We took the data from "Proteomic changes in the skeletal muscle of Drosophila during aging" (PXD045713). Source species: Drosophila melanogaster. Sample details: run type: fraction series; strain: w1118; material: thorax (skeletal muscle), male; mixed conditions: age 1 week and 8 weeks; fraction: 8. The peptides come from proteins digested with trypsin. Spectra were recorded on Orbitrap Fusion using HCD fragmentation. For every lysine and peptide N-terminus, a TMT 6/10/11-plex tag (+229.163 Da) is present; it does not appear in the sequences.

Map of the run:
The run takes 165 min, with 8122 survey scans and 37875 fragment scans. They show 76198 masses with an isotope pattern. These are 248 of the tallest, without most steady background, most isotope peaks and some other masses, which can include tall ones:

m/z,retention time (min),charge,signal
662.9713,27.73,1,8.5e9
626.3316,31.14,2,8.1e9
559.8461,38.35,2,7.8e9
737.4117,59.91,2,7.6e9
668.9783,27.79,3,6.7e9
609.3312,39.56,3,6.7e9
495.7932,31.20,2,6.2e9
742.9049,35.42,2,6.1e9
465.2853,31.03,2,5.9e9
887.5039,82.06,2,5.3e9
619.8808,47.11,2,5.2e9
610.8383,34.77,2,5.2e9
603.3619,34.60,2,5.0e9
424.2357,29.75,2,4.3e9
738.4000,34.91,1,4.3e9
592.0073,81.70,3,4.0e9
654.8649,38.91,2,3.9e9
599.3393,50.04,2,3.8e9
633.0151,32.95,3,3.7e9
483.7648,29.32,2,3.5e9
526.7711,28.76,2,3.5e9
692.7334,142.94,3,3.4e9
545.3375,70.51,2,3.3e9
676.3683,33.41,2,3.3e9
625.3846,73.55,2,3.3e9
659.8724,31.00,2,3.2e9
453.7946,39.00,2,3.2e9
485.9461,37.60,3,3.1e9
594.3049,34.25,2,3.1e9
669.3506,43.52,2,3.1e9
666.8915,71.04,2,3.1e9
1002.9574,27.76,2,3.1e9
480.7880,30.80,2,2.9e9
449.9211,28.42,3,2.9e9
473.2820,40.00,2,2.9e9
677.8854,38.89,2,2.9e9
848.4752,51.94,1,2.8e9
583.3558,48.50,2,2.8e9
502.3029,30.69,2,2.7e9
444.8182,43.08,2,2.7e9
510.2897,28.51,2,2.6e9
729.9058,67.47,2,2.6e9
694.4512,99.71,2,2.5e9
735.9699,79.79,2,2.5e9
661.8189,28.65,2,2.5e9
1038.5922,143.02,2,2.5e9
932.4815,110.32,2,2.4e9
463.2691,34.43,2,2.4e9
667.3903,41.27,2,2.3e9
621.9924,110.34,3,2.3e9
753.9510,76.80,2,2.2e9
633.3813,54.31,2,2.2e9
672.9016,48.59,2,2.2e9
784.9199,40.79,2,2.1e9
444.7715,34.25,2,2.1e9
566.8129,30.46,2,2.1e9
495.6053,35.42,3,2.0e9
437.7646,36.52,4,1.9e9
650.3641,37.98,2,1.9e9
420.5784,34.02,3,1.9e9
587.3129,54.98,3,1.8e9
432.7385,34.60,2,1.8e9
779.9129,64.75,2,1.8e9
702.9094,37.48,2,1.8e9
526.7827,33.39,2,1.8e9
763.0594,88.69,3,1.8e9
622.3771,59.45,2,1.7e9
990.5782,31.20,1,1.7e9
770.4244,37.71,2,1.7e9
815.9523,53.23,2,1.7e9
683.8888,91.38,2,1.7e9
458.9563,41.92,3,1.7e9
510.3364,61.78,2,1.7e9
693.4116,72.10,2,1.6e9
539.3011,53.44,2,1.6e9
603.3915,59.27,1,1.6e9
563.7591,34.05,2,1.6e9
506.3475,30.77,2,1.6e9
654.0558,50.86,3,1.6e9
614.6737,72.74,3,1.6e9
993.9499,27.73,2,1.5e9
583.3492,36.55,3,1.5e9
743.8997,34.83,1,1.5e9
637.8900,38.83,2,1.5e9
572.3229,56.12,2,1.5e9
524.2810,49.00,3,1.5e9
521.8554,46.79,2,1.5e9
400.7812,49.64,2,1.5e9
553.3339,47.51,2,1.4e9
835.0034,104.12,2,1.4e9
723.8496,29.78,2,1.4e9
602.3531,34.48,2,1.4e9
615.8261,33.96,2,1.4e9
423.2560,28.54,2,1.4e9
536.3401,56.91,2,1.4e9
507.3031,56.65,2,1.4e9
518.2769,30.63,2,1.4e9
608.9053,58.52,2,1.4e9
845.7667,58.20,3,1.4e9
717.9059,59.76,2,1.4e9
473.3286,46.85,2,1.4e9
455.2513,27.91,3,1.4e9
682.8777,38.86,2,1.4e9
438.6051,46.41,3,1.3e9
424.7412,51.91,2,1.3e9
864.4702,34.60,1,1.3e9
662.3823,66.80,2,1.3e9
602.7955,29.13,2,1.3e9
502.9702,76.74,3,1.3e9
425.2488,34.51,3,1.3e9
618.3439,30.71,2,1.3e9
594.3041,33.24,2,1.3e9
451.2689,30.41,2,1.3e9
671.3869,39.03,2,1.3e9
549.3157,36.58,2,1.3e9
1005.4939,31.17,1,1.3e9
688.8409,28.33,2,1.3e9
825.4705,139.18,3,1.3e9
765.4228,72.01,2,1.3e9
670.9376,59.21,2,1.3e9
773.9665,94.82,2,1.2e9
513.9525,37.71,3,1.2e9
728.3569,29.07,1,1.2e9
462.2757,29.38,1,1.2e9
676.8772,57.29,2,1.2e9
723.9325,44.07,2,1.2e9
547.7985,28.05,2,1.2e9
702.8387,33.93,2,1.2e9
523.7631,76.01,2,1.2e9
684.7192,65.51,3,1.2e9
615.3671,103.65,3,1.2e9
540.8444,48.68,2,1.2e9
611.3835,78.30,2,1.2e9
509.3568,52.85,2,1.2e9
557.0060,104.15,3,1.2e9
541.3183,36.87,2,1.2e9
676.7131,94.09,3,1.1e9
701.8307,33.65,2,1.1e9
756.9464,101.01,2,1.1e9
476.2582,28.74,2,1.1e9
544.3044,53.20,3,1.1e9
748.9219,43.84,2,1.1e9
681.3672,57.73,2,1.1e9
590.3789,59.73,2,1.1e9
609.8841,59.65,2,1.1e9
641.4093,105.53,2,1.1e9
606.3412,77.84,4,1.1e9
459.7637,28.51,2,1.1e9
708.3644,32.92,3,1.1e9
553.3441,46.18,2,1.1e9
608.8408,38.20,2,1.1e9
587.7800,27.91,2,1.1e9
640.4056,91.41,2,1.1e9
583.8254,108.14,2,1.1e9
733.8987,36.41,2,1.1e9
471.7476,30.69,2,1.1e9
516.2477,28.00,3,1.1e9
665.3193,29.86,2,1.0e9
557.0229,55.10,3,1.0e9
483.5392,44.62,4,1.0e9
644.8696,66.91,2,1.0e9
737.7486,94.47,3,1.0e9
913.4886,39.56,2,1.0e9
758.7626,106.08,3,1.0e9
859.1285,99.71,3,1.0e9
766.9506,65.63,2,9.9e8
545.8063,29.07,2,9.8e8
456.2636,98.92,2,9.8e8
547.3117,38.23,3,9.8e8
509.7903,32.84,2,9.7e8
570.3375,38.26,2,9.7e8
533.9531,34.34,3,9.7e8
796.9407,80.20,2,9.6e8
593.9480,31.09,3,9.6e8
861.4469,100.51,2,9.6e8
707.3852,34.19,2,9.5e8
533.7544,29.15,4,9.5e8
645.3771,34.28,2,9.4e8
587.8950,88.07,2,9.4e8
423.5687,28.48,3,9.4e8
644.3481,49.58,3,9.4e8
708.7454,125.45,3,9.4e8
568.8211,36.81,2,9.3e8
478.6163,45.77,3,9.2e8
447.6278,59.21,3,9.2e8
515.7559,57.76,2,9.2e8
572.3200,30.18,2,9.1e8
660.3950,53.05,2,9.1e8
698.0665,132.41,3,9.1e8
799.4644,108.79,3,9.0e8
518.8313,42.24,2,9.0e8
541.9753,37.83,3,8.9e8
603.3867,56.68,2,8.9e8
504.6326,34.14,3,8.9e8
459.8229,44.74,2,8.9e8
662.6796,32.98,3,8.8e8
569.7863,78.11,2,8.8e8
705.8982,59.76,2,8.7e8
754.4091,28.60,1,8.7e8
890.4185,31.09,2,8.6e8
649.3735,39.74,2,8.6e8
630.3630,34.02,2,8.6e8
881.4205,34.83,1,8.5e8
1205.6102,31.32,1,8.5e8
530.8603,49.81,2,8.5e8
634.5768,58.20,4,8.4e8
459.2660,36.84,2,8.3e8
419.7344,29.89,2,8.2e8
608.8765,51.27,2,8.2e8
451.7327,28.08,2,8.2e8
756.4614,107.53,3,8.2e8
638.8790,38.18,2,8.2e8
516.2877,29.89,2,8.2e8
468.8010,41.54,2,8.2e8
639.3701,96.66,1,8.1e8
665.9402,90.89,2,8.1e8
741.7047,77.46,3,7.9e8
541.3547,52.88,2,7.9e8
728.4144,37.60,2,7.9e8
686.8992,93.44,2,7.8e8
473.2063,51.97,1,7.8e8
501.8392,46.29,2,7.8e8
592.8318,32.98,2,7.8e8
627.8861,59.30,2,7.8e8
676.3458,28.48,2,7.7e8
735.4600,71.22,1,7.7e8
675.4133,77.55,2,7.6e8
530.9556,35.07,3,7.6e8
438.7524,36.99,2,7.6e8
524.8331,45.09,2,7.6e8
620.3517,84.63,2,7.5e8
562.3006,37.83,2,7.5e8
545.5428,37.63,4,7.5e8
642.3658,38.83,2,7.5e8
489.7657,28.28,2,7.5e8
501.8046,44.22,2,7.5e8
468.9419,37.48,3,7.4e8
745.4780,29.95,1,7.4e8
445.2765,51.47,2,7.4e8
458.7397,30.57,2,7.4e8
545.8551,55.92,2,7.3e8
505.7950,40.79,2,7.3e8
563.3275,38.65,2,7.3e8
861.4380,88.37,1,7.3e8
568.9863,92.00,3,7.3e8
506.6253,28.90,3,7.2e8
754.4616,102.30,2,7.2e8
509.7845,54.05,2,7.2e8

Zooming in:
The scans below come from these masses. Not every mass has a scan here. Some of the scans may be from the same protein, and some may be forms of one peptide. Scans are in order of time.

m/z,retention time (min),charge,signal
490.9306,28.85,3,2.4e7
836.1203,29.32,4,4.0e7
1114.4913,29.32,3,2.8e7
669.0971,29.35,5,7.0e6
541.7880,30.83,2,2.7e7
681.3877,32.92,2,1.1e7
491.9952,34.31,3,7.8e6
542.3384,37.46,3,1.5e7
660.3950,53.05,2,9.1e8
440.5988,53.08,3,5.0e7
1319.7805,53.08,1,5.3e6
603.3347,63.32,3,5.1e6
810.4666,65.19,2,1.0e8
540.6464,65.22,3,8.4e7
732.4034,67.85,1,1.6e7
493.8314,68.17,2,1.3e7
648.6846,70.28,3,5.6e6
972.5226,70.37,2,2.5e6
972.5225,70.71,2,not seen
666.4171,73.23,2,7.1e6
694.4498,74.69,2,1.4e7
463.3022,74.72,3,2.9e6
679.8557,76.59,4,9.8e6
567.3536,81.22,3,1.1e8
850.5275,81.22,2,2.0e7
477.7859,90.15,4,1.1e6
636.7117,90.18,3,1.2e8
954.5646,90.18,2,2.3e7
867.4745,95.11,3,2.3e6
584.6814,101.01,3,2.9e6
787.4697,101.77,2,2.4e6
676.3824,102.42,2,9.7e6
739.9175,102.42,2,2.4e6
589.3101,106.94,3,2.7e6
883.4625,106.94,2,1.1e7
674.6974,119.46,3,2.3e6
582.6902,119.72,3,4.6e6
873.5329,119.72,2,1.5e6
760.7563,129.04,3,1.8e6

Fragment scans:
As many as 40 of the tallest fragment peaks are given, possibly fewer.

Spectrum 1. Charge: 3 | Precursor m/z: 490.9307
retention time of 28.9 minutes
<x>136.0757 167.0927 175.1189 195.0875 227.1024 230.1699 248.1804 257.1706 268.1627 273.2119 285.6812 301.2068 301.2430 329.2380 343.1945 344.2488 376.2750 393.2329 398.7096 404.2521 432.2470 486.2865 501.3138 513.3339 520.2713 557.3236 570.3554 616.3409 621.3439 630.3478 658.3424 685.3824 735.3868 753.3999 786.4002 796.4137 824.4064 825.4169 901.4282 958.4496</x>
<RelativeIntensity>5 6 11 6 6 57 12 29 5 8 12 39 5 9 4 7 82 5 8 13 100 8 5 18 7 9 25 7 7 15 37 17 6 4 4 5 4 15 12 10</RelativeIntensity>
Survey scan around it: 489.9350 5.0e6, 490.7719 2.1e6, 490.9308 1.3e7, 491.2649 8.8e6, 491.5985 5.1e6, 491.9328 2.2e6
Possible peptides: {"AMPEQDGHK": "near certain"}
Fragment annotation: 432.2470 = b2, 376.2750 = y1, 230.1699 = whole tag, 301.2068 = b1, 658.3424 = b4, 257.1706 = y2^2, 570.3554 = y3, 513.3339 = y2, 685.3824 = y4, 630.3478 = a4, 404.2521 = a2, 285.6812 = y3^2, 901.4282 = b6, 958.4496 = b7, 273.2119 = a1, 398.7096 = y5-NH3^2, 520.2713 = y7^2, 227.1024 = internal-PE, 195.0875 = internal-GH, 167.0927 = internal-GH-CO, 796.4137 = y5-NH3, 786.4002 = b5, 343.1945 = y4^2

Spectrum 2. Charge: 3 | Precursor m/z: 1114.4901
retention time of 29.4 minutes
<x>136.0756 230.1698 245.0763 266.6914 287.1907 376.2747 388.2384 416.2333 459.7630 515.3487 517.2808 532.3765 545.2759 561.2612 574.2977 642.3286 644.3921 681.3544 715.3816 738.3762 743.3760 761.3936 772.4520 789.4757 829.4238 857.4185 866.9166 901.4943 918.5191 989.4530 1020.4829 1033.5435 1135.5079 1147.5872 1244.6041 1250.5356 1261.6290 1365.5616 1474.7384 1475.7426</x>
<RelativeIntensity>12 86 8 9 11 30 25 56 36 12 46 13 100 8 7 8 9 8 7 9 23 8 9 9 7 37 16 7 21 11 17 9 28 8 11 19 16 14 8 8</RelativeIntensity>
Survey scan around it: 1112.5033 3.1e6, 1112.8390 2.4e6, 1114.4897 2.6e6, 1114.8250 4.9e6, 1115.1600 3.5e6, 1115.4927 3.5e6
Possible peptides: {"GEEPTNYDDDEDEENVNNDEQERK": "near certain"}
Fragment annotation: 545.2759 = b3, 230.1698 = whole tag, 416.2333 = b2, 517.2808 = y6^2, 857.4185 = b6, 459.7630 = y5^2, 376.2747 = y1, 1135.5079 = b8, 388.2384 = a2, 743.3760 = b5, 918.5191 = y5, 1250.5356 = b9, 1020.4829 = b7, 1261.6290 = y8, 866.9166 = y12^2, 1365.5616 = b10, 532.3765 = y2, 136.0756 = imm. Y, 515.3487 = y2-NH3, 287.1907 = b1, 1244.6041 = y8-NH3, 789.4757 = y4, 644.3921 = y3-NH3, 1033.5435 = y6, 772.4520 = y4-NH3, 266.6914 = y2^2, 642.3286 = b4, 1147.5872 = y7, 245.0763 = internal-DE, 1475.7426 = y10 iso1, 1474.7384 = y10, 715.3816 = a5, 901.4943 = y5-NH3, 829.4238 = a6, 574.2977 = y7^2

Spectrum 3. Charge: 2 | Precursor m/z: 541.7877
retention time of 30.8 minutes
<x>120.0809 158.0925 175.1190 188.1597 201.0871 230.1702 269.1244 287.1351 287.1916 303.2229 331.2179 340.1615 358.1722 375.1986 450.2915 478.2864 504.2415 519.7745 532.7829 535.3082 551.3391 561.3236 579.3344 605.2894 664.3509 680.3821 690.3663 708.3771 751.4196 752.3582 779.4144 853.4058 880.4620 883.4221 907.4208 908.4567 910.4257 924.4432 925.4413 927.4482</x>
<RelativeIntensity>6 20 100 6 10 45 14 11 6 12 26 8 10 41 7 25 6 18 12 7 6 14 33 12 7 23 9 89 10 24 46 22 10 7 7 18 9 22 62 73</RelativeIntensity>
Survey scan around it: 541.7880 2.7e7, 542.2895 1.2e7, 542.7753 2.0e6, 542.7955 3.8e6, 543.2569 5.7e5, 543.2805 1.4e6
Possible peptides: {"TFTEAER": "near certain"}
Fragment annotation: 175.1190 = y1, 708.3771 = b4, 779.4144 = b5, 230.1702 = whole tag, 375.1986 = y3, 579.3344 = b3, 331.2179 = b1, 478.2864 = b2, 752.3582 = y6, 680.3821 = a4, 158.0925 = y1-NH3, 908.4567 = b6, 561.3236 = b3-H2O, 605.2894 = y5, 303.2229 = a1, 532.7829 = precursor-H2O^2, 287.1351 = y2-NH3, 358.1722 = y3-NH3, 880.4620 = a6, 751.4196 = a5, 201.0871 = internal-EA, 690.3663 = b4-H2O, 450.2915 = a2, 551.3391 = a3, 504.2415 = y4, 120.0809 = imm. F

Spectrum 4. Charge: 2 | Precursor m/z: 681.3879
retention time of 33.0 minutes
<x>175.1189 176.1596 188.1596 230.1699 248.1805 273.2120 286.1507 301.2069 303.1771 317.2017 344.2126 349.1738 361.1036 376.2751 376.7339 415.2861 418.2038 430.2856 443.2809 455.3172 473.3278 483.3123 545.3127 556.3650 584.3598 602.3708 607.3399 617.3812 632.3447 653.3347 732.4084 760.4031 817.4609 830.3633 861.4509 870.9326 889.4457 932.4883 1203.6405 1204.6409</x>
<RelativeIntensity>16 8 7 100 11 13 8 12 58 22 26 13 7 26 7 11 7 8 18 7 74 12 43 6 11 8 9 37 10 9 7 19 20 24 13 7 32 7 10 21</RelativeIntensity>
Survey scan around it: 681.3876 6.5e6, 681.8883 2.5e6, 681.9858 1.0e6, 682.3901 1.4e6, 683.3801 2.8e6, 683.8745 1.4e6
Possible peptides: {"SLDSQEPK": "near certain"}
Fragment annotation: 230.1699 = whole tag, 473.3278 = y2, 545.3127 = b3, 889.4457 = b6, 376.2751 = y1, 317.2017 = b1, 817.4609 = y5, 760.4031 = b5, 861.4509 = a6, 584.3598 = y3-H2O, 632.3447 = b4, 430.2856 = b2, 602.3708 = y3, 932.4883 = y6, 455.3172 = y2-H2O, 732.4084 = a5

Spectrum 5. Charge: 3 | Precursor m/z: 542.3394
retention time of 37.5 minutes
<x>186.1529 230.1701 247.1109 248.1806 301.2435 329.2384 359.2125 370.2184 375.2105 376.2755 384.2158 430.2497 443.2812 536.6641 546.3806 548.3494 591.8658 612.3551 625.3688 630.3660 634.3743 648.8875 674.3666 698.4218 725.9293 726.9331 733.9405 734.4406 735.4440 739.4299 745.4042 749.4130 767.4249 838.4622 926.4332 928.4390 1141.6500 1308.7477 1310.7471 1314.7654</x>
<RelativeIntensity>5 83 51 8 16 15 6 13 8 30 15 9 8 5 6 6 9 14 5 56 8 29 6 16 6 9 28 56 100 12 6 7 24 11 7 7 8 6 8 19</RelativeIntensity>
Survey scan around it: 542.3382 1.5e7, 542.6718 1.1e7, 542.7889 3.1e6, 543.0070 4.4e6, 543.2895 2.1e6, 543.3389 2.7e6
Possible peptides: {"VNSGSAFKK": "near certain"}
Fragment annotation: 230.1701 = whole tag, 376.2755 = y1, 648.8875 = y8^2, 301.2435 = a1, 329.2384 = b1, 591.8658 = y7^2, 443.2812 = b2, 674.3666 = b5, 745.4042 = b6, 548.3494 = y6^2, 536.6641 = precursor-NH3^3, 625.3688 = b8^2

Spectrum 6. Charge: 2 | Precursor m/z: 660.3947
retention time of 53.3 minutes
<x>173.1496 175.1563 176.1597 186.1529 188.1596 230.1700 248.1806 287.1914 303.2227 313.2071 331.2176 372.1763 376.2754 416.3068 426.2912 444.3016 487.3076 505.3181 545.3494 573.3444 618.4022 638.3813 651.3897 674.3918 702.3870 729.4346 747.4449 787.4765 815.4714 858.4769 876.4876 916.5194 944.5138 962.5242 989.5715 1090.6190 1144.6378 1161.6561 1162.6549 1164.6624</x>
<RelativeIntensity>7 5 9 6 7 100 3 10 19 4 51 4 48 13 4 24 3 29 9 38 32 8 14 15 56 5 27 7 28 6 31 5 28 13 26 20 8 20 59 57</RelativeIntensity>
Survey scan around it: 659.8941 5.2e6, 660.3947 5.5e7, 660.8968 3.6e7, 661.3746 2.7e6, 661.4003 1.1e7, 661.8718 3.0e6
Possible peptides: {"TIEELEK": "near certain"}
Fragment annotation: 230.1700 = whole tag, 702.3870 = b4, 331.2176 = b1, 376.2754 = y1, 573.3444 = b3, 618.4022 = y3, 876.4876 = y5, 505.3181 = y2, 944.5138 = b6, 815.4714 = b5, 747.4449 = y4, 989.5715 = y6, 444.3016 = b2, 303.2227 = a1, 674.3918 = a4, 651.3897 = precursor-H2O^2, 416.3068 = a2, 545.3494 = a3, 787.4765 = a5, 858.4769 = y5-H2O, 916.5194 = a6, 729.4346 = y4-H2O, 426.2912 = b2-H2O, 372.1763 = internal-IEE, 487.3076 = y2-H2O

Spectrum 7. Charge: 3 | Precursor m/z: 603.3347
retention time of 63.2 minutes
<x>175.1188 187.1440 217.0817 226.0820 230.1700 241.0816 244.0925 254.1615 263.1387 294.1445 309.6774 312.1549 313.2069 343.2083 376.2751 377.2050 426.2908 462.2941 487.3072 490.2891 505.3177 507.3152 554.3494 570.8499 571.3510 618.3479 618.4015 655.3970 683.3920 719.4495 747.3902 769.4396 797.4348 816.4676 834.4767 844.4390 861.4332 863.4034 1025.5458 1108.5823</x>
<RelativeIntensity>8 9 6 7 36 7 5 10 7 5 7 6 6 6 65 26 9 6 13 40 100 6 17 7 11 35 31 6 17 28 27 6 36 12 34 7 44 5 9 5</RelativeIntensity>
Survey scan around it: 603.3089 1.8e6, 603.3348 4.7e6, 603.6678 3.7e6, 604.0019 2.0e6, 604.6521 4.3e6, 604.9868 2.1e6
Possible peptides: {"M(ox)LQENIDTLEK": "near certain"}
Fragment annotation: 505.3177 = y2, 376.2751 = y1, 861.4332 = b5, 490.2891 = b2, 797.4348 = b5-CH4SO, 230.1700 = whole tag, 618.3479 = b3, 834.4767 = y5, 618.4015 = y3, 719.4495 = y4, 747.3902 = b4, 377.2050 = b1, 683.3920 = b4-CH4SO, 554.3494 = b3-CH4SO, 487.3072 = y2-H2O, 816.4676 = y5-H2O, 426.2908 = b2-CH4SO, 1025.5458 = b7-CH4SO, 226.0820 = internal-EN-H2O, 462.2941 = a2, 217.0817 = internal-DT, 244.0925 = internal-EN

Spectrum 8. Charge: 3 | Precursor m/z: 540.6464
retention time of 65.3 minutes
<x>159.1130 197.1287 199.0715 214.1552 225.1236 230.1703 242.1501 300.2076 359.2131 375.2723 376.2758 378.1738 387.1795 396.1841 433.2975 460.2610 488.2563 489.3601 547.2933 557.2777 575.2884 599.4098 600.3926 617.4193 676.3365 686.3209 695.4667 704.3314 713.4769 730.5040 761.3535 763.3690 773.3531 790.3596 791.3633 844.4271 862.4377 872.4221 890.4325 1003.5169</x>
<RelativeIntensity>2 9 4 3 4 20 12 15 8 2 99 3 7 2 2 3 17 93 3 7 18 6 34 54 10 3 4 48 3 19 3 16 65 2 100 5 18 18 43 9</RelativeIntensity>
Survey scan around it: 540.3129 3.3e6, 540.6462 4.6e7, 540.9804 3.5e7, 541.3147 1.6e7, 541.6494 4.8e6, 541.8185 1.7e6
Possible peptides: {"EESESVLQLK": "near certain"}
Fragment annotation: 791.3633 = b5, 376.2758 = y1, 489.3601 = y2, 773.3531 = b5-H2O, 617.4193 = y3, 704.3314 = b4, 890.4325 = b6, 600.3926 = y3-NH3, 230.1703 = whole tag, 730.5040 = y4, 872.4221 = b6-H2O, 862.4377 = a6, 575.2884 = b3, 488.2563 = b2, 763.3690 = a5, 242.1501 = internal-LQ, 676.3365 = a4, 1003.5169 = b7, 359.2131 = b1, 557.2777 = b3-H2O, 599.4098 = y3-H2O, 713.4769 = y4-NH3, 686.3209 = b4-H2O, 214.1552 = internal-LQ-CO, 460.2610 = a2, 547.2933 = a3

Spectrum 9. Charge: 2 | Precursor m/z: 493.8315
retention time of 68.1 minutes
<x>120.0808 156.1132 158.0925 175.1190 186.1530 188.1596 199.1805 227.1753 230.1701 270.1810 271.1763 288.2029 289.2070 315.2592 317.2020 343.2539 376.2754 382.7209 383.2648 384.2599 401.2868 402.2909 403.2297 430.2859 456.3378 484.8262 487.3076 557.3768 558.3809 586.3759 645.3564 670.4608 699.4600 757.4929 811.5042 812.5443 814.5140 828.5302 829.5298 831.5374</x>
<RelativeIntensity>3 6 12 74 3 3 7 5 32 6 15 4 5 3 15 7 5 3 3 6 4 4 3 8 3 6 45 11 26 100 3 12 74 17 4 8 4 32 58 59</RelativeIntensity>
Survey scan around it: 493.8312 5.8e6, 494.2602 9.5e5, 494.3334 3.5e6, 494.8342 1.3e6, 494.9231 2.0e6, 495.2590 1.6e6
Possible peptides: {"SLGVLIR": "near certain"}
Fragment annotation: 586.3759 = b4, 175.1190 = y1, 699.4600 = b5, 487.3076 = b3, 230.1701 = whole tag, 558.3809 = a4, 271.1763 = y2-NH3, 317.2020 = b1, 670.4608 = y6, 158.0925 = y1-NH3, 557.3768 = y5, 812.5443 = b6, 430.2859 = b2, 199.1805 = internal-LI-CO, 270.1810 = internal-LGV, 384.2599 = y3-NH3, 484.8262 = precursor-H2O^2, 289.2070 = a1, 227.1753 = internal-LI, 288.2029 = y2, 402.2909 = a2, 401.2868 = y3, 383.2648 = internal-LGVL

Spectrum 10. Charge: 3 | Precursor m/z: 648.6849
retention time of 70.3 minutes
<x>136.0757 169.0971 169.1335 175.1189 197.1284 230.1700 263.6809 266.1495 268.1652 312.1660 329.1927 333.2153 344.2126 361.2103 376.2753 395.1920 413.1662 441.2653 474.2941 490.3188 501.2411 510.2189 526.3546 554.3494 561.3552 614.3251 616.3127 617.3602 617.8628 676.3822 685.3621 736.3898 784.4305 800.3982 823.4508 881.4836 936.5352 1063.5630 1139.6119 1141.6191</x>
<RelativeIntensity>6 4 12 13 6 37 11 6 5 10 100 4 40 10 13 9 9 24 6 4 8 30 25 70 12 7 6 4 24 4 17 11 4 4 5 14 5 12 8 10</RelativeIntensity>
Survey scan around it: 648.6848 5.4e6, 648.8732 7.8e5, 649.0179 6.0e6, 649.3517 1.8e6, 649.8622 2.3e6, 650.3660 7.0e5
Possible peptides: {"NPIPPAEDPVALGDPGR": "near certain"}
Fragment annotation: 329.1927 = y3, 554.3494 = b3, 344.2126 = b1, 230.1700 = whole tag, 510.2189 = internal-PPAED, 526.3546 = a3, 441.2653 = b2, 685.3621 = y7, 881.4836 = y9, 175.1189 = y1, 169.1335 = internal-PV-CO, 1063.5630 = b8, 312.1660 = y3-NH3, 413.1662 = internal-PAED, 395.1920 = internal-PPAE, 501.2411 = y5, 614.3251 = y6, 197.1284 = internal-PV, 266.1495 = internal-PPA, 268.1652 = internal-PVA, 784.4305 = y8, 169.0971 = internal-PA

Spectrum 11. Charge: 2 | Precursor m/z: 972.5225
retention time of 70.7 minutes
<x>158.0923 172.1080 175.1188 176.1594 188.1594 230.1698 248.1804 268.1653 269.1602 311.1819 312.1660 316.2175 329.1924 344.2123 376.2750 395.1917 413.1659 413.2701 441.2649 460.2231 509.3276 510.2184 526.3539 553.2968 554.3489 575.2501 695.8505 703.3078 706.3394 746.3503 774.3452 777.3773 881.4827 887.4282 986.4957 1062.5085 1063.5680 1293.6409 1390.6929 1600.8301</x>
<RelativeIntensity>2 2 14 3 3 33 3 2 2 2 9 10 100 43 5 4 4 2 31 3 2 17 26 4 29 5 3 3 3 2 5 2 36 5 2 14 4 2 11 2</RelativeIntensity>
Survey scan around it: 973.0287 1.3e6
Same neutral mass as scan 10, at another charge and at about the same time. Recurring here: scan 10's b1, b2, b3, b8, y1, y3 and y9.
Possible peptides: {"NPIPPAEDPVALGDPGR": "very likely"}
Fragment annotation: 329.1924 = y3, 344.2123 = b1, 881.4827 = y9, 230.1698 = whole tag, 441.2649 = b2, 554.3489 = b3, 526.3539 = a3, 510.2184 = internal-PPAED, 175.1188 = y1, 1390.6929 = y14, 316.2175 = a1, 312.1660 = y3-NH3, 413.1659 = internal-PAED, 553.2968 = internal-PVALGD, 395.1917 = internal-PPAE, 1063.5680 = b8, 695.8505 = y14^2, 1293.6409 = y13, 1600.8301 = y16, 158.0923 = y1-NH3, 311.1819 = y3-H2O, 268.1653 = internal-PVA, 413.2701 = a2

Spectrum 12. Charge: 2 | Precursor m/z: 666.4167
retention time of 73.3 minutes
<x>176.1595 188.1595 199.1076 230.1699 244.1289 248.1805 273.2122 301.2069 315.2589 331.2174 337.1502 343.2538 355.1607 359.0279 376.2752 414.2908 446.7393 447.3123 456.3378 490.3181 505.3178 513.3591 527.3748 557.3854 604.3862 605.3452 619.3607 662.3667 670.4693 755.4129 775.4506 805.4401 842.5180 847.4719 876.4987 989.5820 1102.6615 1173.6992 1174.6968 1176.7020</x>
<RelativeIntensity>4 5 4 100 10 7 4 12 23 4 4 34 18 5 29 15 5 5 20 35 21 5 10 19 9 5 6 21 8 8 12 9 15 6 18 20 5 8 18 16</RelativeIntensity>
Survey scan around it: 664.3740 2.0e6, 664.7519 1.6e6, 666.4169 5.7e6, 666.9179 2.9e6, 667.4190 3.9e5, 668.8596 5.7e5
Possible peptides: {"ILTLGDNK": "near certain"}
Fragment annotation: 230.1699 = whole tag, 490.3181 = y2, 343.2538 = b1, 376.2752 = y1, 315.2589 = a1, 662.3667 = y4, 989.5820 = y7, 456.3378 = b2, 557.3854 = b3, 876.4987 = y6, 842.5180 = b6, 775.4506 = y5, 670.4693 = b4, 605.3452 = y3

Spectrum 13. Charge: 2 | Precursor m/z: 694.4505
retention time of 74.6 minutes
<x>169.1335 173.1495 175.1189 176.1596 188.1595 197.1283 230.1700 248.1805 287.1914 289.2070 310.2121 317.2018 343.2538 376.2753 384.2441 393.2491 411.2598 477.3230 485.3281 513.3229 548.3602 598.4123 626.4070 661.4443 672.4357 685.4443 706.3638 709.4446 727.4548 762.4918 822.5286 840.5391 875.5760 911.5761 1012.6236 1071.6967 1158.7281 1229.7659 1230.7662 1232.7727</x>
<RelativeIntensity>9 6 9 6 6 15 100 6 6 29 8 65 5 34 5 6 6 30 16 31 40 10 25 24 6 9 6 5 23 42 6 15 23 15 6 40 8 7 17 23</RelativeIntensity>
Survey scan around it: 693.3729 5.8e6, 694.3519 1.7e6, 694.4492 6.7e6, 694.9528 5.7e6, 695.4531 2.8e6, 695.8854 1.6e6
Possible peptides: {"SPVITLATK": "near certain"}
Fragment annotation: 230.1700 = whole tag, 317.2018 = b1, 762.4918 = y5, 1071.6967 = y8, 548.3602 = y3, 376.2753 = y1, 513.3229 = b3, 477.3230 = y2, 289.2070 = a1, 626.4070 = b4, 661.4443 = y4, 727.4548 = b5, 875.5760 = y6, 485.3281 = a3, 840.5391 = b6, 197.1283 = internal-PV, 911.5761 = b7, 598.4123 = a4, 169.1335 = internal-PV-CO, 685.4443 = precursor-H2O^2, 310.2121 = internal-PVI, 411.2598 = internal-PVIT, 822.5286 = b6-H2O, 1012.6236 = b8, 709.4446 = b5-H2O

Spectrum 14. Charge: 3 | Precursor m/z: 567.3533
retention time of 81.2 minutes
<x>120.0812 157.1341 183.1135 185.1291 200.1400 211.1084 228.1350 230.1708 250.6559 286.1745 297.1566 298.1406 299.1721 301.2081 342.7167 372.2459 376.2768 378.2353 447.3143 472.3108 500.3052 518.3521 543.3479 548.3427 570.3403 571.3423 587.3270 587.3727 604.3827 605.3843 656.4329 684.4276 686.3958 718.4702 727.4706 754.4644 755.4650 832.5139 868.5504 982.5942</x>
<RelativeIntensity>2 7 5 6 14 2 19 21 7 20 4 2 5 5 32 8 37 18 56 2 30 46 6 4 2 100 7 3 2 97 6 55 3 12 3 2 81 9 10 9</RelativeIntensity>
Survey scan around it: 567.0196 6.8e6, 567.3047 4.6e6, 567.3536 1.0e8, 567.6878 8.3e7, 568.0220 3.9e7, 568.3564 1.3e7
Possible peptides: {"AAQALAINISAAK": "near certain"}
Fragment annotation: 571.3423 = b4, 605.3843 = y4, 755.4650 = b6, 447.3143 = y2, 684.4276 = b5, 518.3521 = y3, 376.2768 = y1, 500.3052 = b3, 230.1708 = whole tag, 228.1350 = internal-IN, 200.1400 = internal-IN-CO, 718.4702 = y5, 868.5504 = b7, 832.5139 = y6, 982.5942 = b8, 372.2459 = b2, 157.1341 = internal-AL-CO, 543.3479 = a4, 185.1291 = internal-AL, 656.4329 = a5, 301.2081 = b1, 299.1721 = internal-AIN, 727.4706 = a6, 587.3727 = y4-H2O, 472.3108 = a3

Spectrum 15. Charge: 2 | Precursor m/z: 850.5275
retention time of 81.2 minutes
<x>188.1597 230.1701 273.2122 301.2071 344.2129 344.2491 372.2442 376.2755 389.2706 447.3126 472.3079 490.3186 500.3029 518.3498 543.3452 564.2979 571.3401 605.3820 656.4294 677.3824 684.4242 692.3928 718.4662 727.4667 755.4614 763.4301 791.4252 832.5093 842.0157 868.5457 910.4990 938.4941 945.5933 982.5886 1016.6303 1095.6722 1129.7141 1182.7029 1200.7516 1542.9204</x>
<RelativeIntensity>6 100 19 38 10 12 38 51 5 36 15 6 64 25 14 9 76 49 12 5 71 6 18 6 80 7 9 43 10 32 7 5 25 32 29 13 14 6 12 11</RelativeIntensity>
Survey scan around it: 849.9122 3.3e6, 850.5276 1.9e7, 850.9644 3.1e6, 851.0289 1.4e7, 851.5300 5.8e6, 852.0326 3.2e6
Same neutral mass as scan 14, in a different charge state and at about the same time. Shared peaks include scan 14's b7, b8, y1, y2, y3, y4, y5 and y6.
Possible peptides: {"AAQALAINISAAK": "near certain"}
Fragment annotation: 230.1701 = whole tag, 755.4614 = b6, 571.3401 = b4, 684.4242 = b5, 500.3029 = b3, 376.2755 = y1, 605.3820 = y4, 832.5093 = y6, 301.2071 = b1, 372.2442 = b2, 447.3126 = y2, 868.5457 = b7, 982.5886 = b8, 1016.6303 = y8, 945.5933 = y7, 518.3498 = y3, 273.2122 = a1, 718.4662 = y5, 472.3079 = a3, 543.3452 = a4, 1129.7141 = y9, 1095.6722 = b9, 344.2491 = a2, 1200.7516 = y10, 656.4294 = a5, 842.0157 = precursor-NH3^2, 1182.7029 = b10, 727.4667 = a6

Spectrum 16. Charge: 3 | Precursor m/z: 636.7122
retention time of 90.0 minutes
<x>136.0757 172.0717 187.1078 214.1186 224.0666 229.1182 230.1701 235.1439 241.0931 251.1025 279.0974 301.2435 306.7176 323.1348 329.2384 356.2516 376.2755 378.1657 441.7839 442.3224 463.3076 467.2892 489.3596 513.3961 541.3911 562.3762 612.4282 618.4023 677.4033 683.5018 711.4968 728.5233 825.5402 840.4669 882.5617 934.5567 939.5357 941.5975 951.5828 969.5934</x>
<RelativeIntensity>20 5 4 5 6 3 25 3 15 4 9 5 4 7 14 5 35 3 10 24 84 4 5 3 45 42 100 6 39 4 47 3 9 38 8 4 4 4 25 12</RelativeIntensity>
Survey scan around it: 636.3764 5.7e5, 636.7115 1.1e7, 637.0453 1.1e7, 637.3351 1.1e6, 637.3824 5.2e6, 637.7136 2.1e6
Possible peptides: {"VLVAVNGSVYDVSK": "near certain"}
Fragment annotation: 612.4282 = b4, 463.3076 = y2, 711.4968 = b5, 541.3911 = b3, 562.3762 = y3, 677.4033 = y4, 840.4669 = y5, 376.2755 = y1, 230.1701 = whole tag, 951.5828 = b8-H2O, 442.3224 = b2, 136.0757 = imm. Y, 329.2384 = b1, 969.5934 = b8, 279.0974 = internal-YD, 825.5402 = b6, 882.5617 = b7, 172.0717 = internal-NG, 301.2435 = a1, 214.1186 = internal-VN, 251.1025 = internal-YD-CO, 187.1078 = internal-SV, 941.5975 = a8, 939.5357 = y6, 683.5018 = a5, 378.1657 = internal-VYD, 513.3961 = a3

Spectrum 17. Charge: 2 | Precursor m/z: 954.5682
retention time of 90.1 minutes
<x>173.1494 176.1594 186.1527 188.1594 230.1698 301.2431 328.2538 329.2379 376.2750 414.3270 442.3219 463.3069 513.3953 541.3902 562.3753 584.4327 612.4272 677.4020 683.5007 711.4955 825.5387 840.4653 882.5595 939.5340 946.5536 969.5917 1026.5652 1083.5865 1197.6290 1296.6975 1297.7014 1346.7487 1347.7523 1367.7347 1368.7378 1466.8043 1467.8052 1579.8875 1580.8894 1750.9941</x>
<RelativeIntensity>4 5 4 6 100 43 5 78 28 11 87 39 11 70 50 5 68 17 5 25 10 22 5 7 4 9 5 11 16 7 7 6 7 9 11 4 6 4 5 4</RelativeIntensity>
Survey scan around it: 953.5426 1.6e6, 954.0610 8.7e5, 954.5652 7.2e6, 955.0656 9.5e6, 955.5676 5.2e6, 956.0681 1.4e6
The same neutral mass as scan 16, in a different charge state and at about the same time. Shared peaks include scan 16's b7, b8, y1, y2, y3, y4, y5 and y6.
Possible peptides: {"VLVAVNGSVYDVSK": "near certain"}
Fragment annotation: 230.1698 = whole tag, 442.3219 = b2, 329.2379 = b1, 541.3902 = b3, 612.4272 = b4, 562.3753 = y3, 301.2431 = a1, 463.3069 = y2, 376.2750 = y1, 711.4955 = b5, 840.4653 = y5, 677.4020 = y4, 1197.6290 = y9, 1083.5865 = y8, 1368.7378 = y11 iso1, 414.3270 = a2, 513.3953 = a3, 825.5387 = b6, 1367.7347 = y11, 969.5917 = b8, 1297.7014 = y10 iso1, 1347.7523 = b11 iso1, 939.5340 = y6, 1296.6975 = y10, 1346.7487 = b11, 1467.8052 = y12 iso1, 1026.5652 = y7, 882.5595 = b7, 1580.8894 = y13 iso1, 683.5007 = a5, 584.4327 = a4, 1579.8875 = y13, 1466.8043 = y12

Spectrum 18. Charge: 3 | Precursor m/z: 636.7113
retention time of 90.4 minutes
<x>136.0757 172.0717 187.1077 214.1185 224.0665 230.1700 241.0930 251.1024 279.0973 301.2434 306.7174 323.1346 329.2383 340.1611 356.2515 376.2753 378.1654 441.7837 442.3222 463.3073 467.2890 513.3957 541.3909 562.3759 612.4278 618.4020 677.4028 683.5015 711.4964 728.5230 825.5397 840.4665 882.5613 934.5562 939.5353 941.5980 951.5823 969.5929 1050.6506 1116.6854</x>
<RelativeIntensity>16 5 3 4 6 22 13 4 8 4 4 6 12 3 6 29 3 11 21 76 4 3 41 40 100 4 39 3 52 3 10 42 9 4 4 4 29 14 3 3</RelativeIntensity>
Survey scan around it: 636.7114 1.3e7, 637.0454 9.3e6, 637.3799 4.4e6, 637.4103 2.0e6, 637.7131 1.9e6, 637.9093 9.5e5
The same precursor as scan 16 and at about the same time. Shared peaks include that scan's b7, b8, y1, y2, y3, y4, y5 and y6.
Possible peptides: {"VLVAVNGSVYDVSK": "near certain"}
Fragment annotation: 612.4278 = b4, 463.3073 = y2, 711.4964 = b5, 840.4665 = y5, 541.3909 = b3, 562.3759 = y3, 677.4028 = y4, 376.2753 = y1, 951.5823 = b8-H2O, 230.1700 = whole tag, 442.3222 = b2, 136.0757 = imm. Y, 969.5929 = b8, 329.2383 = b1, 825.5397 = b6, 882.5613 = b7, 279.0973 = internal-YD, 172.0717 = internal-NG, 941.5980 = a8, 939.5353 = y6, 214.1185 = internal-VN, 251.1024 = internal-YD-CO, 301.2434 = a1, 187.1077 = internal-SV, 683.5015 = a5, 378.1654 = internal-VYD, 1050.6506 = b9-H2O, 513.3957 = a3

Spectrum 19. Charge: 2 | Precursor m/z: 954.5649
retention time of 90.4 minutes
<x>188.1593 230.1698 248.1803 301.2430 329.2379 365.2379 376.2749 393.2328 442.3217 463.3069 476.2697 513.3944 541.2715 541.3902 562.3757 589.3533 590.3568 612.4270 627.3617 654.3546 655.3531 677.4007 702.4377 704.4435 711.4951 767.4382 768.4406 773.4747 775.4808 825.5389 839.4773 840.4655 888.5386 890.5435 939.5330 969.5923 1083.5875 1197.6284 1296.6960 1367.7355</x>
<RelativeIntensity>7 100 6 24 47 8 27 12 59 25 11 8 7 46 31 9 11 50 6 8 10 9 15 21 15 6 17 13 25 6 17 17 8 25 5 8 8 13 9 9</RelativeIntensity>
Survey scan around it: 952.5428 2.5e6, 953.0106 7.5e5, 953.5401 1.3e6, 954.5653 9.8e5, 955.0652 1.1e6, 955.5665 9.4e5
Same neutral mass as scan 16, at another charge and at about the same time. The peaks in common include scan 16's b6, b8, y1, y2, y3, y4, y5 and y6.
Possible peptides: {"VLVAVNGSVYDVSK": "near certain"}
Fragment annotation: 230.1698 = whole tag, 442.3217 = b2, 612.4270 = b4, 329.2379 = b1, 541.3902 = b3, 562.3757 = y3, 376.2749 = y1, 463.3069 = y2, 301.2430 = a1, 840.4655 = y5, 711.4951 = b5, 1197.6284 = y9, 677.4007 = y4, 1296.6960 = y10, 1367.7355 = y11, 513.3944 = a3, 1083.5875 = y8, 969.5923 = b8, 825.5389 = b6, 939.5330 = y6

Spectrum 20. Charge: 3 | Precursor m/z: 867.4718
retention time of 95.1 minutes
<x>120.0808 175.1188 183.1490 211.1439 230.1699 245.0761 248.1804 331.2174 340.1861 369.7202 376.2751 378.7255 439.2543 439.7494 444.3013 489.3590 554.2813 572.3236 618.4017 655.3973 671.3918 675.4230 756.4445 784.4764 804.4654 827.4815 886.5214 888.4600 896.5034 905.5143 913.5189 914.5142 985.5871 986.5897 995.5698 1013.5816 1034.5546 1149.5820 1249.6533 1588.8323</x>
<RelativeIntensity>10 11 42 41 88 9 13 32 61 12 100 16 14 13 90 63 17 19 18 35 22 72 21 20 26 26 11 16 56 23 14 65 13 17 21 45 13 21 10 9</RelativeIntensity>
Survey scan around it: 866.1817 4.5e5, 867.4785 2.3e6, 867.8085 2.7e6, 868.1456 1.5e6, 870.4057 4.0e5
Possible peptides: {"TLPNTASVPLEVDETEGELK": "near certain"}
Fragment annotation: 376.2751 = y1, 444.3013 = b2, 230.1699 = whole tag, 675.4230 = y4, 914.5142 = b7, 489.3590 = y2, 340.1861 = internal-PLE, 896.5034 = b7-H2O, 1013.5816 = b8, 183.1490 = internal-LP-CO, 211.1439 = internal-LP, 655.3973 = b4, 331.2174 = b1, 827.4815 = b6, 804.4654 = y5, 905.5143 = y6, 756.4445 = b5, 995.5698 = b8-H2O, 1149.5820 = y8, 618.4017 = y3, 554.2813 = internal-PLEVD, 439.2543 = internal-VPLE, 985.5871 = a8, 1034.5546 = y7, 886.5214 = a7, 245.0761 = internal-DE

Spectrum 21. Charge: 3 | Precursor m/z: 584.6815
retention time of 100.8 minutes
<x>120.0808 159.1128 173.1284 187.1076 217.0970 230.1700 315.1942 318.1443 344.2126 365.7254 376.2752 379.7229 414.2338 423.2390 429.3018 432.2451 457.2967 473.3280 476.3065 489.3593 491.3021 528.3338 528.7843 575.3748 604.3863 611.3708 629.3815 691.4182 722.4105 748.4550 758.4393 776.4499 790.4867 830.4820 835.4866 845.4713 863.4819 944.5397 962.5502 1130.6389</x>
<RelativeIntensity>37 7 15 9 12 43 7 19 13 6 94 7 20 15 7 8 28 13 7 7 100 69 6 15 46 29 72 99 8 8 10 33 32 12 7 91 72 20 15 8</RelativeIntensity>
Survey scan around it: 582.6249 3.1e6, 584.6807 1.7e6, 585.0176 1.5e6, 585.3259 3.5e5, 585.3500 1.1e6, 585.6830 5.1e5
Possible peptides: {"NLATFSVVSIDK": "near certain"}
Fragment annotation: 491.3021 = y2, 691.4182 = y4, 376.2752 = y1, 845.4713 = b6-H2O, 863.4819 = b6, 629.3815 = b4, 528.3338 = b3, 604.3863 = y3, 230.1700 = whole tag, 120.0808 = imm. F, 776.4499 = b5, 790.4867 = y5, 611.3708 = b4-H2O, 457.2967 = b2, 944.5397 = b7-H2O, 962.5502 = b7, 344.2126 = b1, 758.4393 = b5-H2O, 187.1076 = internal-SV, 1130.6389 = b9-H2O, 748.4550 = a5, 159.1128 = internal-SV-CO, 429.3018 = a2, 835.4866 = a6

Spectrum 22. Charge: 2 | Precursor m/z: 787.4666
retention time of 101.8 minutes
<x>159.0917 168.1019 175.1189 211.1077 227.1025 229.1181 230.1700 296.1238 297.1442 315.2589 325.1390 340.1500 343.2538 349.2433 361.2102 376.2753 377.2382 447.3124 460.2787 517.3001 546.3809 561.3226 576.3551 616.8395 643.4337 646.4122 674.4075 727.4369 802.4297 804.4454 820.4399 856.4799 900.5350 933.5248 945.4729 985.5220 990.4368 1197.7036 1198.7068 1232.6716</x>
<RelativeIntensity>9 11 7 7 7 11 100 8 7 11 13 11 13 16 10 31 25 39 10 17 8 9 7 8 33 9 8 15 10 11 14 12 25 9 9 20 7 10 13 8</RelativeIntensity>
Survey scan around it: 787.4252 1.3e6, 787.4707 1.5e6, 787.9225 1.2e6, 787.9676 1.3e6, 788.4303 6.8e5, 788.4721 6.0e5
Possible peptides: {"FPSLPNLEAK": "likely"}
Fragment annotation: 230.1700 = whole tag, 447.3124 = y2, 376.2753 = y1, 377.2382 = b1, 900.5350 = y6, 349.2433 = a1, 1198.7068 = y9 iso1, 1197.7036 = y9, 561.3226 = b3, 646.4122 = a4, 674.4075 = b4, 576.3551 = y3

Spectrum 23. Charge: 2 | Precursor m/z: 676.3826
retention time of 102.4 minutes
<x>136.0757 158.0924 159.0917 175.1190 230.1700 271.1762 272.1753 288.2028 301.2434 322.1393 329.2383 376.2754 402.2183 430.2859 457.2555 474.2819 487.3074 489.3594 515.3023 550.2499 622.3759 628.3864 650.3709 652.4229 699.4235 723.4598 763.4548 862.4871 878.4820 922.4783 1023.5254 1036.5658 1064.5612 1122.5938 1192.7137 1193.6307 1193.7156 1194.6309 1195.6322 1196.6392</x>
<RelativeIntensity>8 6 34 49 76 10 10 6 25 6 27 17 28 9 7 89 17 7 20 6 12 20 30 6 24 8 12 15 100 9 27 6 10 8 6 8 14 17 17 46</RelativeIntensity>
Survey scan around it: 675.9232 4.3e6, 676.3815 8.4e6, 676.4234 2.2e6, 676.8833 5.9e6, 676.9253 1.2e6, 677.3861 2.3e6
Possible peptides: {"VTGYLDWIR": "near certain"}
Fragment annotation: 878.4820 = b6, 474.2819 = y3, 230.1700 = whole tag, 175.1190 = y1, 159.0917 = imm. W, 650.3709 = b4, 1023.5254 = y8, 329.2383 = b1, 301.2434 = a1, 487.3074 = b3, 763.4548 = b5, 622.3759 = a4, 271.1762 = y2-NH3, 1064.5612 = b7, 922.4783 = y7, 430.2859 = b2, 136.0757 = imm. Y, 457.2555 = y3-NH3, 158.0924 = y1-NH3, 1036.5658 = a7, 288.2028 = y2, 322.1393 = internal-TGY
Likely interfering peptide: GDLIAYLK (2+), giving 376.2754 = y1, 402.2183 = b2, 489.3594 = y2, 515.3023 = b3, 628.3864 = b4, 652.4229 = y3, 699.4235 = b5, 723.4598 = y4, 862.4871 = b6

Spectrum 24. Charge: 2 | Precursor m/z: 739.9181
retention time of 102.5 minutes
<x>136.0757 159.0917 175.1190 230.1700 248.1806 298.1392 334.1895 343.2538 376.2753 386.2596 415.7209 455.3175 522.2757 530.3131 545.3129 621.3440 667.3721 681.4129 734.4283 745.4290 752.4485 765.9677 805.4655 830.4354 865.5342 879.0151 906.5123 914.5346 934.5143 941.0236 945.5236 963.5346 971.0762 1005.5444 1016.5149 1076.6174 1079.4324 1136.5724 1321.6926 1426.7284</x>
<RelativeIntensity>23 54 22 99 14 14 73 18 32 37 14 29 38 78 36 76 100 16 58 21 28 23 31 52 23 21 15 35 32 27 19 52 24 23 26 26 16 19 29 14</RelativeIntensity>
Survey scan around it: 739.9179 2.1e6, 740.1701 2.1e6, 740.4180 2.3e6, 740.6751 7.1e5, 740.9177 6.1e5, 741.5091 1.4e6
Possible peptides: {"LSDISPYWLR": "very likely"}
Fragment annotation: 230.1700 = whole tag, 159.0917 = imm. W, 545.3129 = b3, 934.5143 = y7, 136.0757 = imm. Y, 1005.5444 = b7, 175.1190 = y1, 745.4290 = b5, 1136.5724 = y9, 343.2538 = b1

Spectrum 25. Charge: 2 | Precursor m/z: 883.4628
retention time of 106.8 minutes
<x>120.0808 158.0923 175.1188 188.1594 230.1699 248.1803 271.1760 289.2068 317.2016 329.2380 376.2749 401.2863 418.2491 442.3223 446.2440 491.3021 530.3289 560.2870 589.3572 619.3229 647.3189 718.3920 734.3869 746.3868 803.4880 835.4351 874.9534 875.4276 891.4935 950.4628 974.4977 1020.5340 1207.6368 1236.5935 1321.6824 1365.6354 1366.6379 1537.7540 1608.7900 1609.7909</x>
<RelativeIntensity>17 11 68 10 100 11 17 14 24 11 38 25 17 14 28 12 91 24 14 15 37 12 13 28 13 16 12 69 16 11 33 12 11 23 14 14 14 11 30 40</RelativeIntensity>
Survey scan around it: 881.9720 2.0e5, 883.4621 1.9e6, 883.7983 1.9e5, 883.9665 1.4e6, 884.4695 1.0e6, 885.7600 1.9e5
Possible peptides: {"SENSVEVFDELLR": "near certain"}
Fragment annotation: 230.1699 = whole tag, 530.3289 = y4, 875.4276 = b6, 175.1188 = y1, 647.3189 = b4, 974.4977 = b7, 446.2440 = b2, 746.3868 = b5, 401.2863 = y3, 317.2016 = b1, 560.2870 = b3, 1236.5935 = b9, 120.0808 = imm. F, 271.1760 = y2-NH3, 418.2491 = a2, 891.4935 = y7, 619.3229 = a4, 1366.6379 = b10 iso1, 1365.6354 = b10, 289.2068 = a1, 874.9534 = precursor-NH3^2, 718.3920 = a5, 1020.5340 = y8, 158.0923 = y1-NH3

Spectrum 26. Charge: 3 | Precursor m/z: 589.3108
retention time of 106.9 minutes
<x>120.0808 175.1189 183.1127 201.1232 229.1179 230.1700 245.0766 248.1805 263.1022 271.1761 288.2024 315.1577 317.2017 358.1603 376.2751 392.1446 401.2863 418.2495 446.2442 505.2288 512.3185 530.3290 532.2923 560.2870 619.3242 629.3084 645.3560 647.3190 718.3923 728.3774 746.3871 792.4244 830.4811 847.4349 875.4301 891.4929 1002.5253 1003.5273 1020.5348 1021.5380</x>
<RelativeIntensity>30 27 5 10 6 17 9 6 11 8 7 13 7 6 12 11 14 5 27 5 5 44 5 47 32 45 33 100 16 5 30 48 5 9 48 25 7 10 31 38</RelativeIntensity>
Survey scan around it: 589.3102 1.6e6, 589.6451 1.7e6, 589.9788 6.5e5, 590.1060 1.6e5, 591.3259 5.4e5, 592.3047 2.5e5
The same neutral mass as scan 25, at another charge and at about the same time. Shared peaks include that scan's b4, b5, b6, y1, y3, y4, y7 and y8.
Possible peptides: {"SENSVEVFDELLR": "near certain"}
Fragment annotation: 647.3190 = b4, 875.4301 = b6, 792.4244 = y6, 560.2870 = b3, 629.3084 = b4-H2O, 530.3290 = y4, 1021.5380 = y8 iso1, 645.3560 = y5, 619.3242 = a4, 1020.5348 = y8, 746.3871 = b5, 120.0808 = imm. F, 175.1189 = y1, 446.2442 = b2, 891.4929 = y7, 230.1700 = whole tag, 718.3923 = a5, 401.2863 = y3, 263.1022 = internal-FD, 392.1446 = internal-FDE, 201.1232 = internal-VE-CO, 847.4349 = a6, 245.0766 = internal-DE, 271.1761 = y2-NH3, 317.2017 = b1, 1002.5253 = y8-H2O, 288.2024 = y2, 229.1179 = internal-VE, 358.1603 = internal-DEL, 532.2923 = a3, 512.3185 = y4-H2O, 728.3774 = b5-H2O, 418.2495 = a2, 505.2288 = internal-FDEL

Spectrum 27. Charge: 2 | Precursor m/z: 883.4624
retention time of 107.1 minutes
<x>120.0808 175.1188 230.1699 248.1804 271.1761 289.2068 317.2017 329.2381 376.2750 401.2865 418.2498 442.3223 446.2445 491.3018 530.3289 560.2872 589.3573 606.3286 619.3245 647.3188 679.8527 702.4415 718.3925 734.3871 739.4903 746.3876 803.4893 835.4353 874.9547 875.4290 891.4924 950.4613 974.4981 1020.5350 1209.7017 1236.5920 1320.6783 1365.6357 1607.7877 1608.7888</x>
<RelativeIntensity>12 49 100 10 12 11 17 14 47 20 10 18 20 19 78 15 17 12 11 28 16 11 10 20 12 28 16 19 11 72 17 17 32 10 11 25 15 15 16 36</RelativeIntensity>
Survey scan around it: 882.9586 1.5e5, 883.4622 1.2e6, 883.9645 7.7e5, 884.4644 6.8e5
The same neutral mass as scan 26, in a different charge state and at about the same time. Recurring here: that scan's b4, b5, b6, y1, y3, y4, y7 and y8.
Possible peptides: {"SENSVEVFDELLR": "near certain"}
Fragment annotation: 230.1699 = whole tag, 530.3289 = y4, 875.4290 = b6, 175.1188 = y1, 974.4981 = b7, 647.3188 = b4, 746.3876 = b5, 1236.5920 = b9, 401.2865 = y3, 446.2445 = b2, 317.2017 = b1, 891.4924 = y7, 1365.6357 = b10, 560.2872 = b3, 1320.6783 = y11, 120.0808 = imm. F, 271.1761 = y2-NH3, 289.2068 = a1, 619.3245 = a4, 874.9547 = precursor-NH3^2, 418.2498 = a2, 1020.5350 = y8, 718.3925 = a5

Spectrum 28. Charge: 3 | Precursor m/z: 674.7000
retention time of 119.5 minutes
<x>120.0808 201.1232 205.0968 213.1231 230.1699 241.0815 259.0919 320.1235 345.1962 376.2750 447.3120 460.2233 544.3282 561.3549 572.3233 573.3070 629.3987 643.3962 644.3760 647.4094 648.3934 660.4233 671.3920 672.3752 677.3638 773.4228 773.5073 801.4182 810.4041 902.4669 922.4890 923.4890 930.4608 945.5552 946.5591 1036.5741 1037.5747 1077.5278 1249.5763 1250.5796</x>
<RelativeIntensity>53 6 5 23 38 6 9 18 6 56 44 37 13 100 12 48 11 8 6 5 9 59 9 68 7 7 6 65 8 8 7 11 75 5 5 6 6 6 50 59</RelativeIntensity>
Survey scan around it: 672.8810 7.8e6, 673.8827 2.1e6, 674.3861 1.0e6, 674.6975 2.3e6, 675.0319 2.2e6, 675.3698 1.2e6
Possible peptides: {"DDLVEEFGDIVNAK": "near certain"}
Fragment annotation: 561.3549 = y3, 930.4608 = b6, 672.3752 = b4, 801.4182 = b5, 660.4233 = y4, 1250.5796 = b9 iso1, 376.2750 = y1, 120.0808 = imm. F, 1249.5763 = b9, 573.3070 = b3, 447.3120 = y2, 230.1699 = whole tag, 460.2233 = b2, 320.1235 = internal-FGD, 544.3282 = y3-NH3, 259.0919 = internal-EE, 643.3962 = y4-NH3, 902.4669 = a6, 773.4228 = y12-NH3^2, 644.3760 = a4, 1077.5278 = b7, 241.0815 = internal-EE-H2O, 345.1962 = b1, 773.5073 = y5, 946.5591 = y7 iso1, 945.5552 = y7, 205.0968 = internal-FG

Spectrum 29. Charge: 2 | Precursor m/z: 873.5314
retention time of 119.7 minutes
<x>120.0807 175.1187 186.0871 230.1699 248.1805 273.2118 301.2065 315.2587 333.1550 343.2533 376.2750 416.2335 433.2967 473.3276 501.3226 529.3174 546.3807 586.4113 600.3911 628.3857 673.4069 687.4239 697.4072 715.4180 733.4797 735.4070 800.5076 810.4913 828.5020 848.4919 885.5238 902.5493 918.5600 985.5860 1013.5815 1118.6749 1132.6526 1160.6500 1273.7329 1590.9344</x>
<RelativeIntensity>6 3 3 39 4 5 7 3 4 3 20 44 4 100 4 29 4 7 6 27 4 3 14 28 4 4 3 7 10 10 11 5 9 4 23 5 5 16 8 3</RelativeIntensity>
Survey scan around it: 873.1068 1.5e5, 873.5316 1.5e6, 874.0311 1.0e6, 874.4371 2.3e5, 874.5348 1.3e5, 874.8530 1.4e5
Possible peptides: {"ADLVSIGQFIPK": "near certain"}
Fragment annotation: 473.3276 = y2, 416.2335 = b2, 230.1699 = whole tag, 529.3174 = b3, 715.4180 = b5, 628.3857 = b4, 1013.5815 = b8, 376.2750 = y1, 1160.6500 = b9, 697.4072 = b5-H2O, 885.5238 = b7, 828.5020 = b6, 918.5600 = y6, 1273.7329 = b10, 586.4113 = y3, 810.4913 = b6-H2O, 301.2065 = b1, 120.0807 = imm. F, 600.3911 = a4, 1118.6749 = y8, 273.2118 = a1, 1132.6526 = a9, 501.3226 = a3, 733.4797 = y4, 985.5860 = a8, 333.1550 = internal-GQF, 800.5076 = a6, 687.4239 = a5, 186.0871 = internal-GQ

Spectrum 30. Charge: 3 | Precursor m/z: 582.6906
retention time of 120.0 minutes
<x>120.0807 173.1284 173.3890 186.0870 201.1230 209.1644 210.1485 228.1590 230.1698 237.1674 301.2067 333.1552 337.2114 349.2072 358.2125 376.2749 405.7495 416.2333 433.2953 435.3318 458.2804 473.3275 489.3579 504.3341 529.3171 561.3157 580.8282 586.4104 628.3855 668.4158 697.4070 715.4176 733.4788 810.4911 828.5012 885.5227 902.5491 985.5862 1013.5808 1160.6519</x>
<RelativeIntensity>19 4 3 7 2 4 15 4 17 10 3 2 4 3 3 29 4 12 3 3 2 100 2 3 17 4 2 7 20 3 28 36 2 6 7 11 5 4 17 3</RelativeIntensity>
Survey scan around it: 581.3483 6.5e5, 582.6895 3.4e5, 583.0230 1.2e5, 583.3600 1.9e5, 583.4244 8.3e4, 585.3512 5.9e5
The same neutral mass as scan 29, in a different charge state and at about the same time. Shared peaks include that scan's b6, b7, b8, b9, y1, y2, y3 and y4.
Possible peptides: {"ADLVSIGQFIPK": "near certain"}
Fragment annotation: 473.3275 = y2, 715.4176 = b5, 376.2749 = y1, 697.4070 = b5-H2O, 628.3855 = b4, 120.0807 = imm. F, 230.1698 = whole tag, 1013.5808 = b8, 529.3171 = b3, 416.2333 = b2, 885.5227 = b7, 237.1674 = y2^2, 186.0870 = internal-GQ, 828.5012 = b6, 586.4104 = y3, 810.4911 = b6-H2O, 985.5862 = a8, 173.1284 = internal-SI-CO, 358.2125 = internal-FIP, 1160.6519 = b9, 301.2067 = b1, 333.1552 = internal-GQF, 733.4788 = y4, 201.1230 = internal-SI

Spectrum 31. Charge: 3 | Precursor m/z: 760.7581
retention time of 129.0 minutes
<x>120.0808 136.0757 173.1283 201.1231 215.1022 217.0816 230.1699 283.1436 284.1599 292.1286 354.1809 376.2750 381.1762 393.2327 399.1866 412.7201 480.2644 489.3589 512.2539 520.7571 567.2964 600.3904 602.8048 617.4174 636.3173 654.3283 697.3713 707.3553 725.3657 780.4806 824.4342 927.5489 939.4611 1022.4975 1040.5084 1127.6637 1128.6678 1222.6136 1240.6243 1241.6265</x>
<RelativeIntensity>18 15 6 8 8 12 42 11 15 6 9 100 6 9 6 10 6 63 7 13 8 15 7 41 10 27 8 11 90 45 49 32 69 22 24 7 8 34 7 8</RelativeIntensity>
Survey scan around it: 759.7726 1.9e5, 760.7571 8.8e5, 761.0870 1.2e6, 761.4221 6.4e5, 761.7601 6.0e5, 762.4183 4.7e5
Possible peptides: {"YSSSAVDTLSIFYQIK": "near certain"}
Fragment annotation: 376.2750 = y1, 725.3657 = b5, 939.4611 = b7, 489.3589 = y2, 824.4342 = b6, 780.4806 = y4, 230.1699 = whole tag, 617.4174 = y3, 1222.6136 = b10-H2O, 927.5489 = y5, 654.3283 = b4, 1040.5084 = b8, 1022.4975 = b8-H2O, 120.0808 = imm. F, 136.0757 = imm. Y, 600.3904 = y3-NH3, 217.0816 = internal-DT, 707.3553 = b5-H2O, 636.3173 = b4-H2O, 393.2327 = b1, 1128.6678 = y7 iso1, 201.1231 = internal-LS, 567.2964 = b3, 697.3713 = a5, 1241.6265 = b10 iso1, 215.1022 = internal-VD, 1240.6243 = b10, 1127.6637 = y7, 292.1286 = internal-YQ, 173.1283 = internal-LS-CO, 480.2644 = b2

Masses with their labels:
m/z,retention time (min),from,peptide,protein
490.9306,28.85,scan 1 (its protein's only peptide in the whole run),AMPEQDGHK,RE66124p (Q8SZQ8) (rests on one peptide)
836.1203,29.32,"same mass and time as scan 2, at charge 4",GEEPTNYDDDEDEENVNNDEQERK,MSBP
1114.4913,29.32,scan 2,GEEPTNYDDDEDEENVNNDEQERK,MSBP
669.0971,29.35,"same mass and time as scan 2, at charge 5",GEEPTNYDDDEDEENVNNDEQERK,MSBP
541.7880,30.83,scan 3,TFTEAER,Acsl
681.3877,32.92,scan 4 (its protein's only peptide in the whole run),SLDSQEPK,LD21810p (Q9VJ64) (rests on one peptide)
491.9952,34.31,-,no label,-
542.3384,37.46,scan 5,VNSGSAFKK,Acsl
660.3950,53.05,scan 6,TIEELEK,Gpdh1
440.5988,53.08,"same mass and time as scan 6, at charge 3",TIEELEK,Gpdh1
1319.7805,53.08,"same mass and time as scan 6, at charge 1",TIEELEK,Gpdh1
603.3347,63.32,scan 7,M(ox)LQENIDTLEK,Acsl
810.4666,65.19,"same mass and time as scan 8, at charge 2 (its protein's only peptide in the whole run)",EESESVLQLK,CanA-14F (or a close relative) (rests on one peptide)
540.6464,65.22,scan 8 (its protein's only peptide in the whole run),EESESVLQLK,CanA-14F (or a close relative) (rests on one peptide)
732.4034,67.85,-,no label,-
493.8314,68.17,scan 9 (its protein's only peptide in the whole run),SLGVLIR,Ugt36A1 (rests on one peptide)
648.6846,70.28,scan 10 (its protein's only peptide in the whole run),NPIPPAEDPVALGDPGR,MIP28909p (E8NH43) (rests on one peptide)
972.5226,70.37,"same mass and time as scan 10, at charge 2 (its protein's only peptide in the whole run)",NPIPPAEDPVALGDPGR,MIP28909p (E8NH43) (rests on one peptide)
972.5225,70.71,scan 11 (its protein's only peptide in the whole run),NPIPPAEDPVALGDPGR,MIP28909p (E8NH43) (rests on one peptide)
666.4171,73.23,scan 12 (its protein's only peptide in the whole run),ILTLGDNK,"Uncharacterized protein, isoform B (M9PAZ8) (rests on one peptide)"
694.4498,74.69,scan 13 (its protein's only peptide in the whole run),SPVITLATK,Est-Q (rests on one peptide)
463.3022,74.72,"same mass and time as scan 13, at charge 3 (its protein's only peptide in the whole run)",SPVITLATK,Est-Q (rests on one peptide)
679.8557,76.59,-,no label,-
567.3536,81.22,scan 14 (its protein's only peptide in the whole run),AAQALAINISAAK,CCT6 (rests on one peptide)
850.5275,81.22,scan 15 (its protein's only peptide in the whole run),AAQALAINISAAK,CCT6 (rests on one peptide)
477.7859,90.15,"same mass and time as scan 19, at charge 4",VLVAVNGSVYDVSK,MSBP
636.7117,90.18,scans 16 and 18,VLVAVNGSVYDVSK,MSBP
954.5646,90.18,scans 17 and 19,VLVAVNGSVYDVSK,MSBP
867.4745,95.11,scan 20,TLPNTASVPLEVDETEGELK,Usp32
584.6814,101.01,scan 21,NLATFSVVSIDK,MSBP
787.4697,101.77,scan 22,FPSLPNLEAK (uncertain),"Usp32, if the peptide is right"
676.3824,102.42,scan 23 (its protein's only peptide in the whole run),VTGYLDWIR,Jon99Cii (rests on one peptide)
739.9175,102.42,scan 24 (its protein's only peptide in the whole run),LSDISPYWLR,Mitochondrial potassium channel ATP-binding subunit (Q9VYL5) (rests on one peptide)
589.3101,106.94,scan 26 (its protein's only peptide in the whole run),SENSVEVFDELLR,Sugar phosphate phosphatase (Q9W298) (rests on one peptide)
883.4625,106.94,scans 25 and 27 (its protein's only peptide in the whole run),SENSVEVFDELLR,Sugar phosphate phosphatase (Q9W298) (rests on one peptide)
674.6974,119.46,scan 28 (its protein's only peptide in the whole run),DDLVEEFGDIVNAK,rdgC (rests on one peptide)
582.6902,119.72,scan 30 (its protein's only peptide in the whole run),ADLVSIGQFIPK,SmydA-1 (rests on one peptide)
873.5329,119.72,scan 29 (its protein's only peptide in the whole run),ADLVSIGQFIPK,SmydA-1 (rests on one peptide)
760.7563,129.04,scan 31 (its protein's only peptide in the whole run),YSSSAVDTLSIFYQIK,stac (rests on one peptide)

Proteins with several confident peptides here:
- Scans 2, 16, 17, 18, 19 and 21: 3 peptides of LD12946p (MSBP, Q9VXM4). These scans cover residues 100-113, 135-146 and 184-207 of its 248 residues.
- Scans 3, 5 and 7: 3 peptides of long-chain-fatty-acid--CoA ligase (Acsl, A0A0B4KFE4). These scans cover residues 92-102, 148-154 and 407-415 of its 728 residues.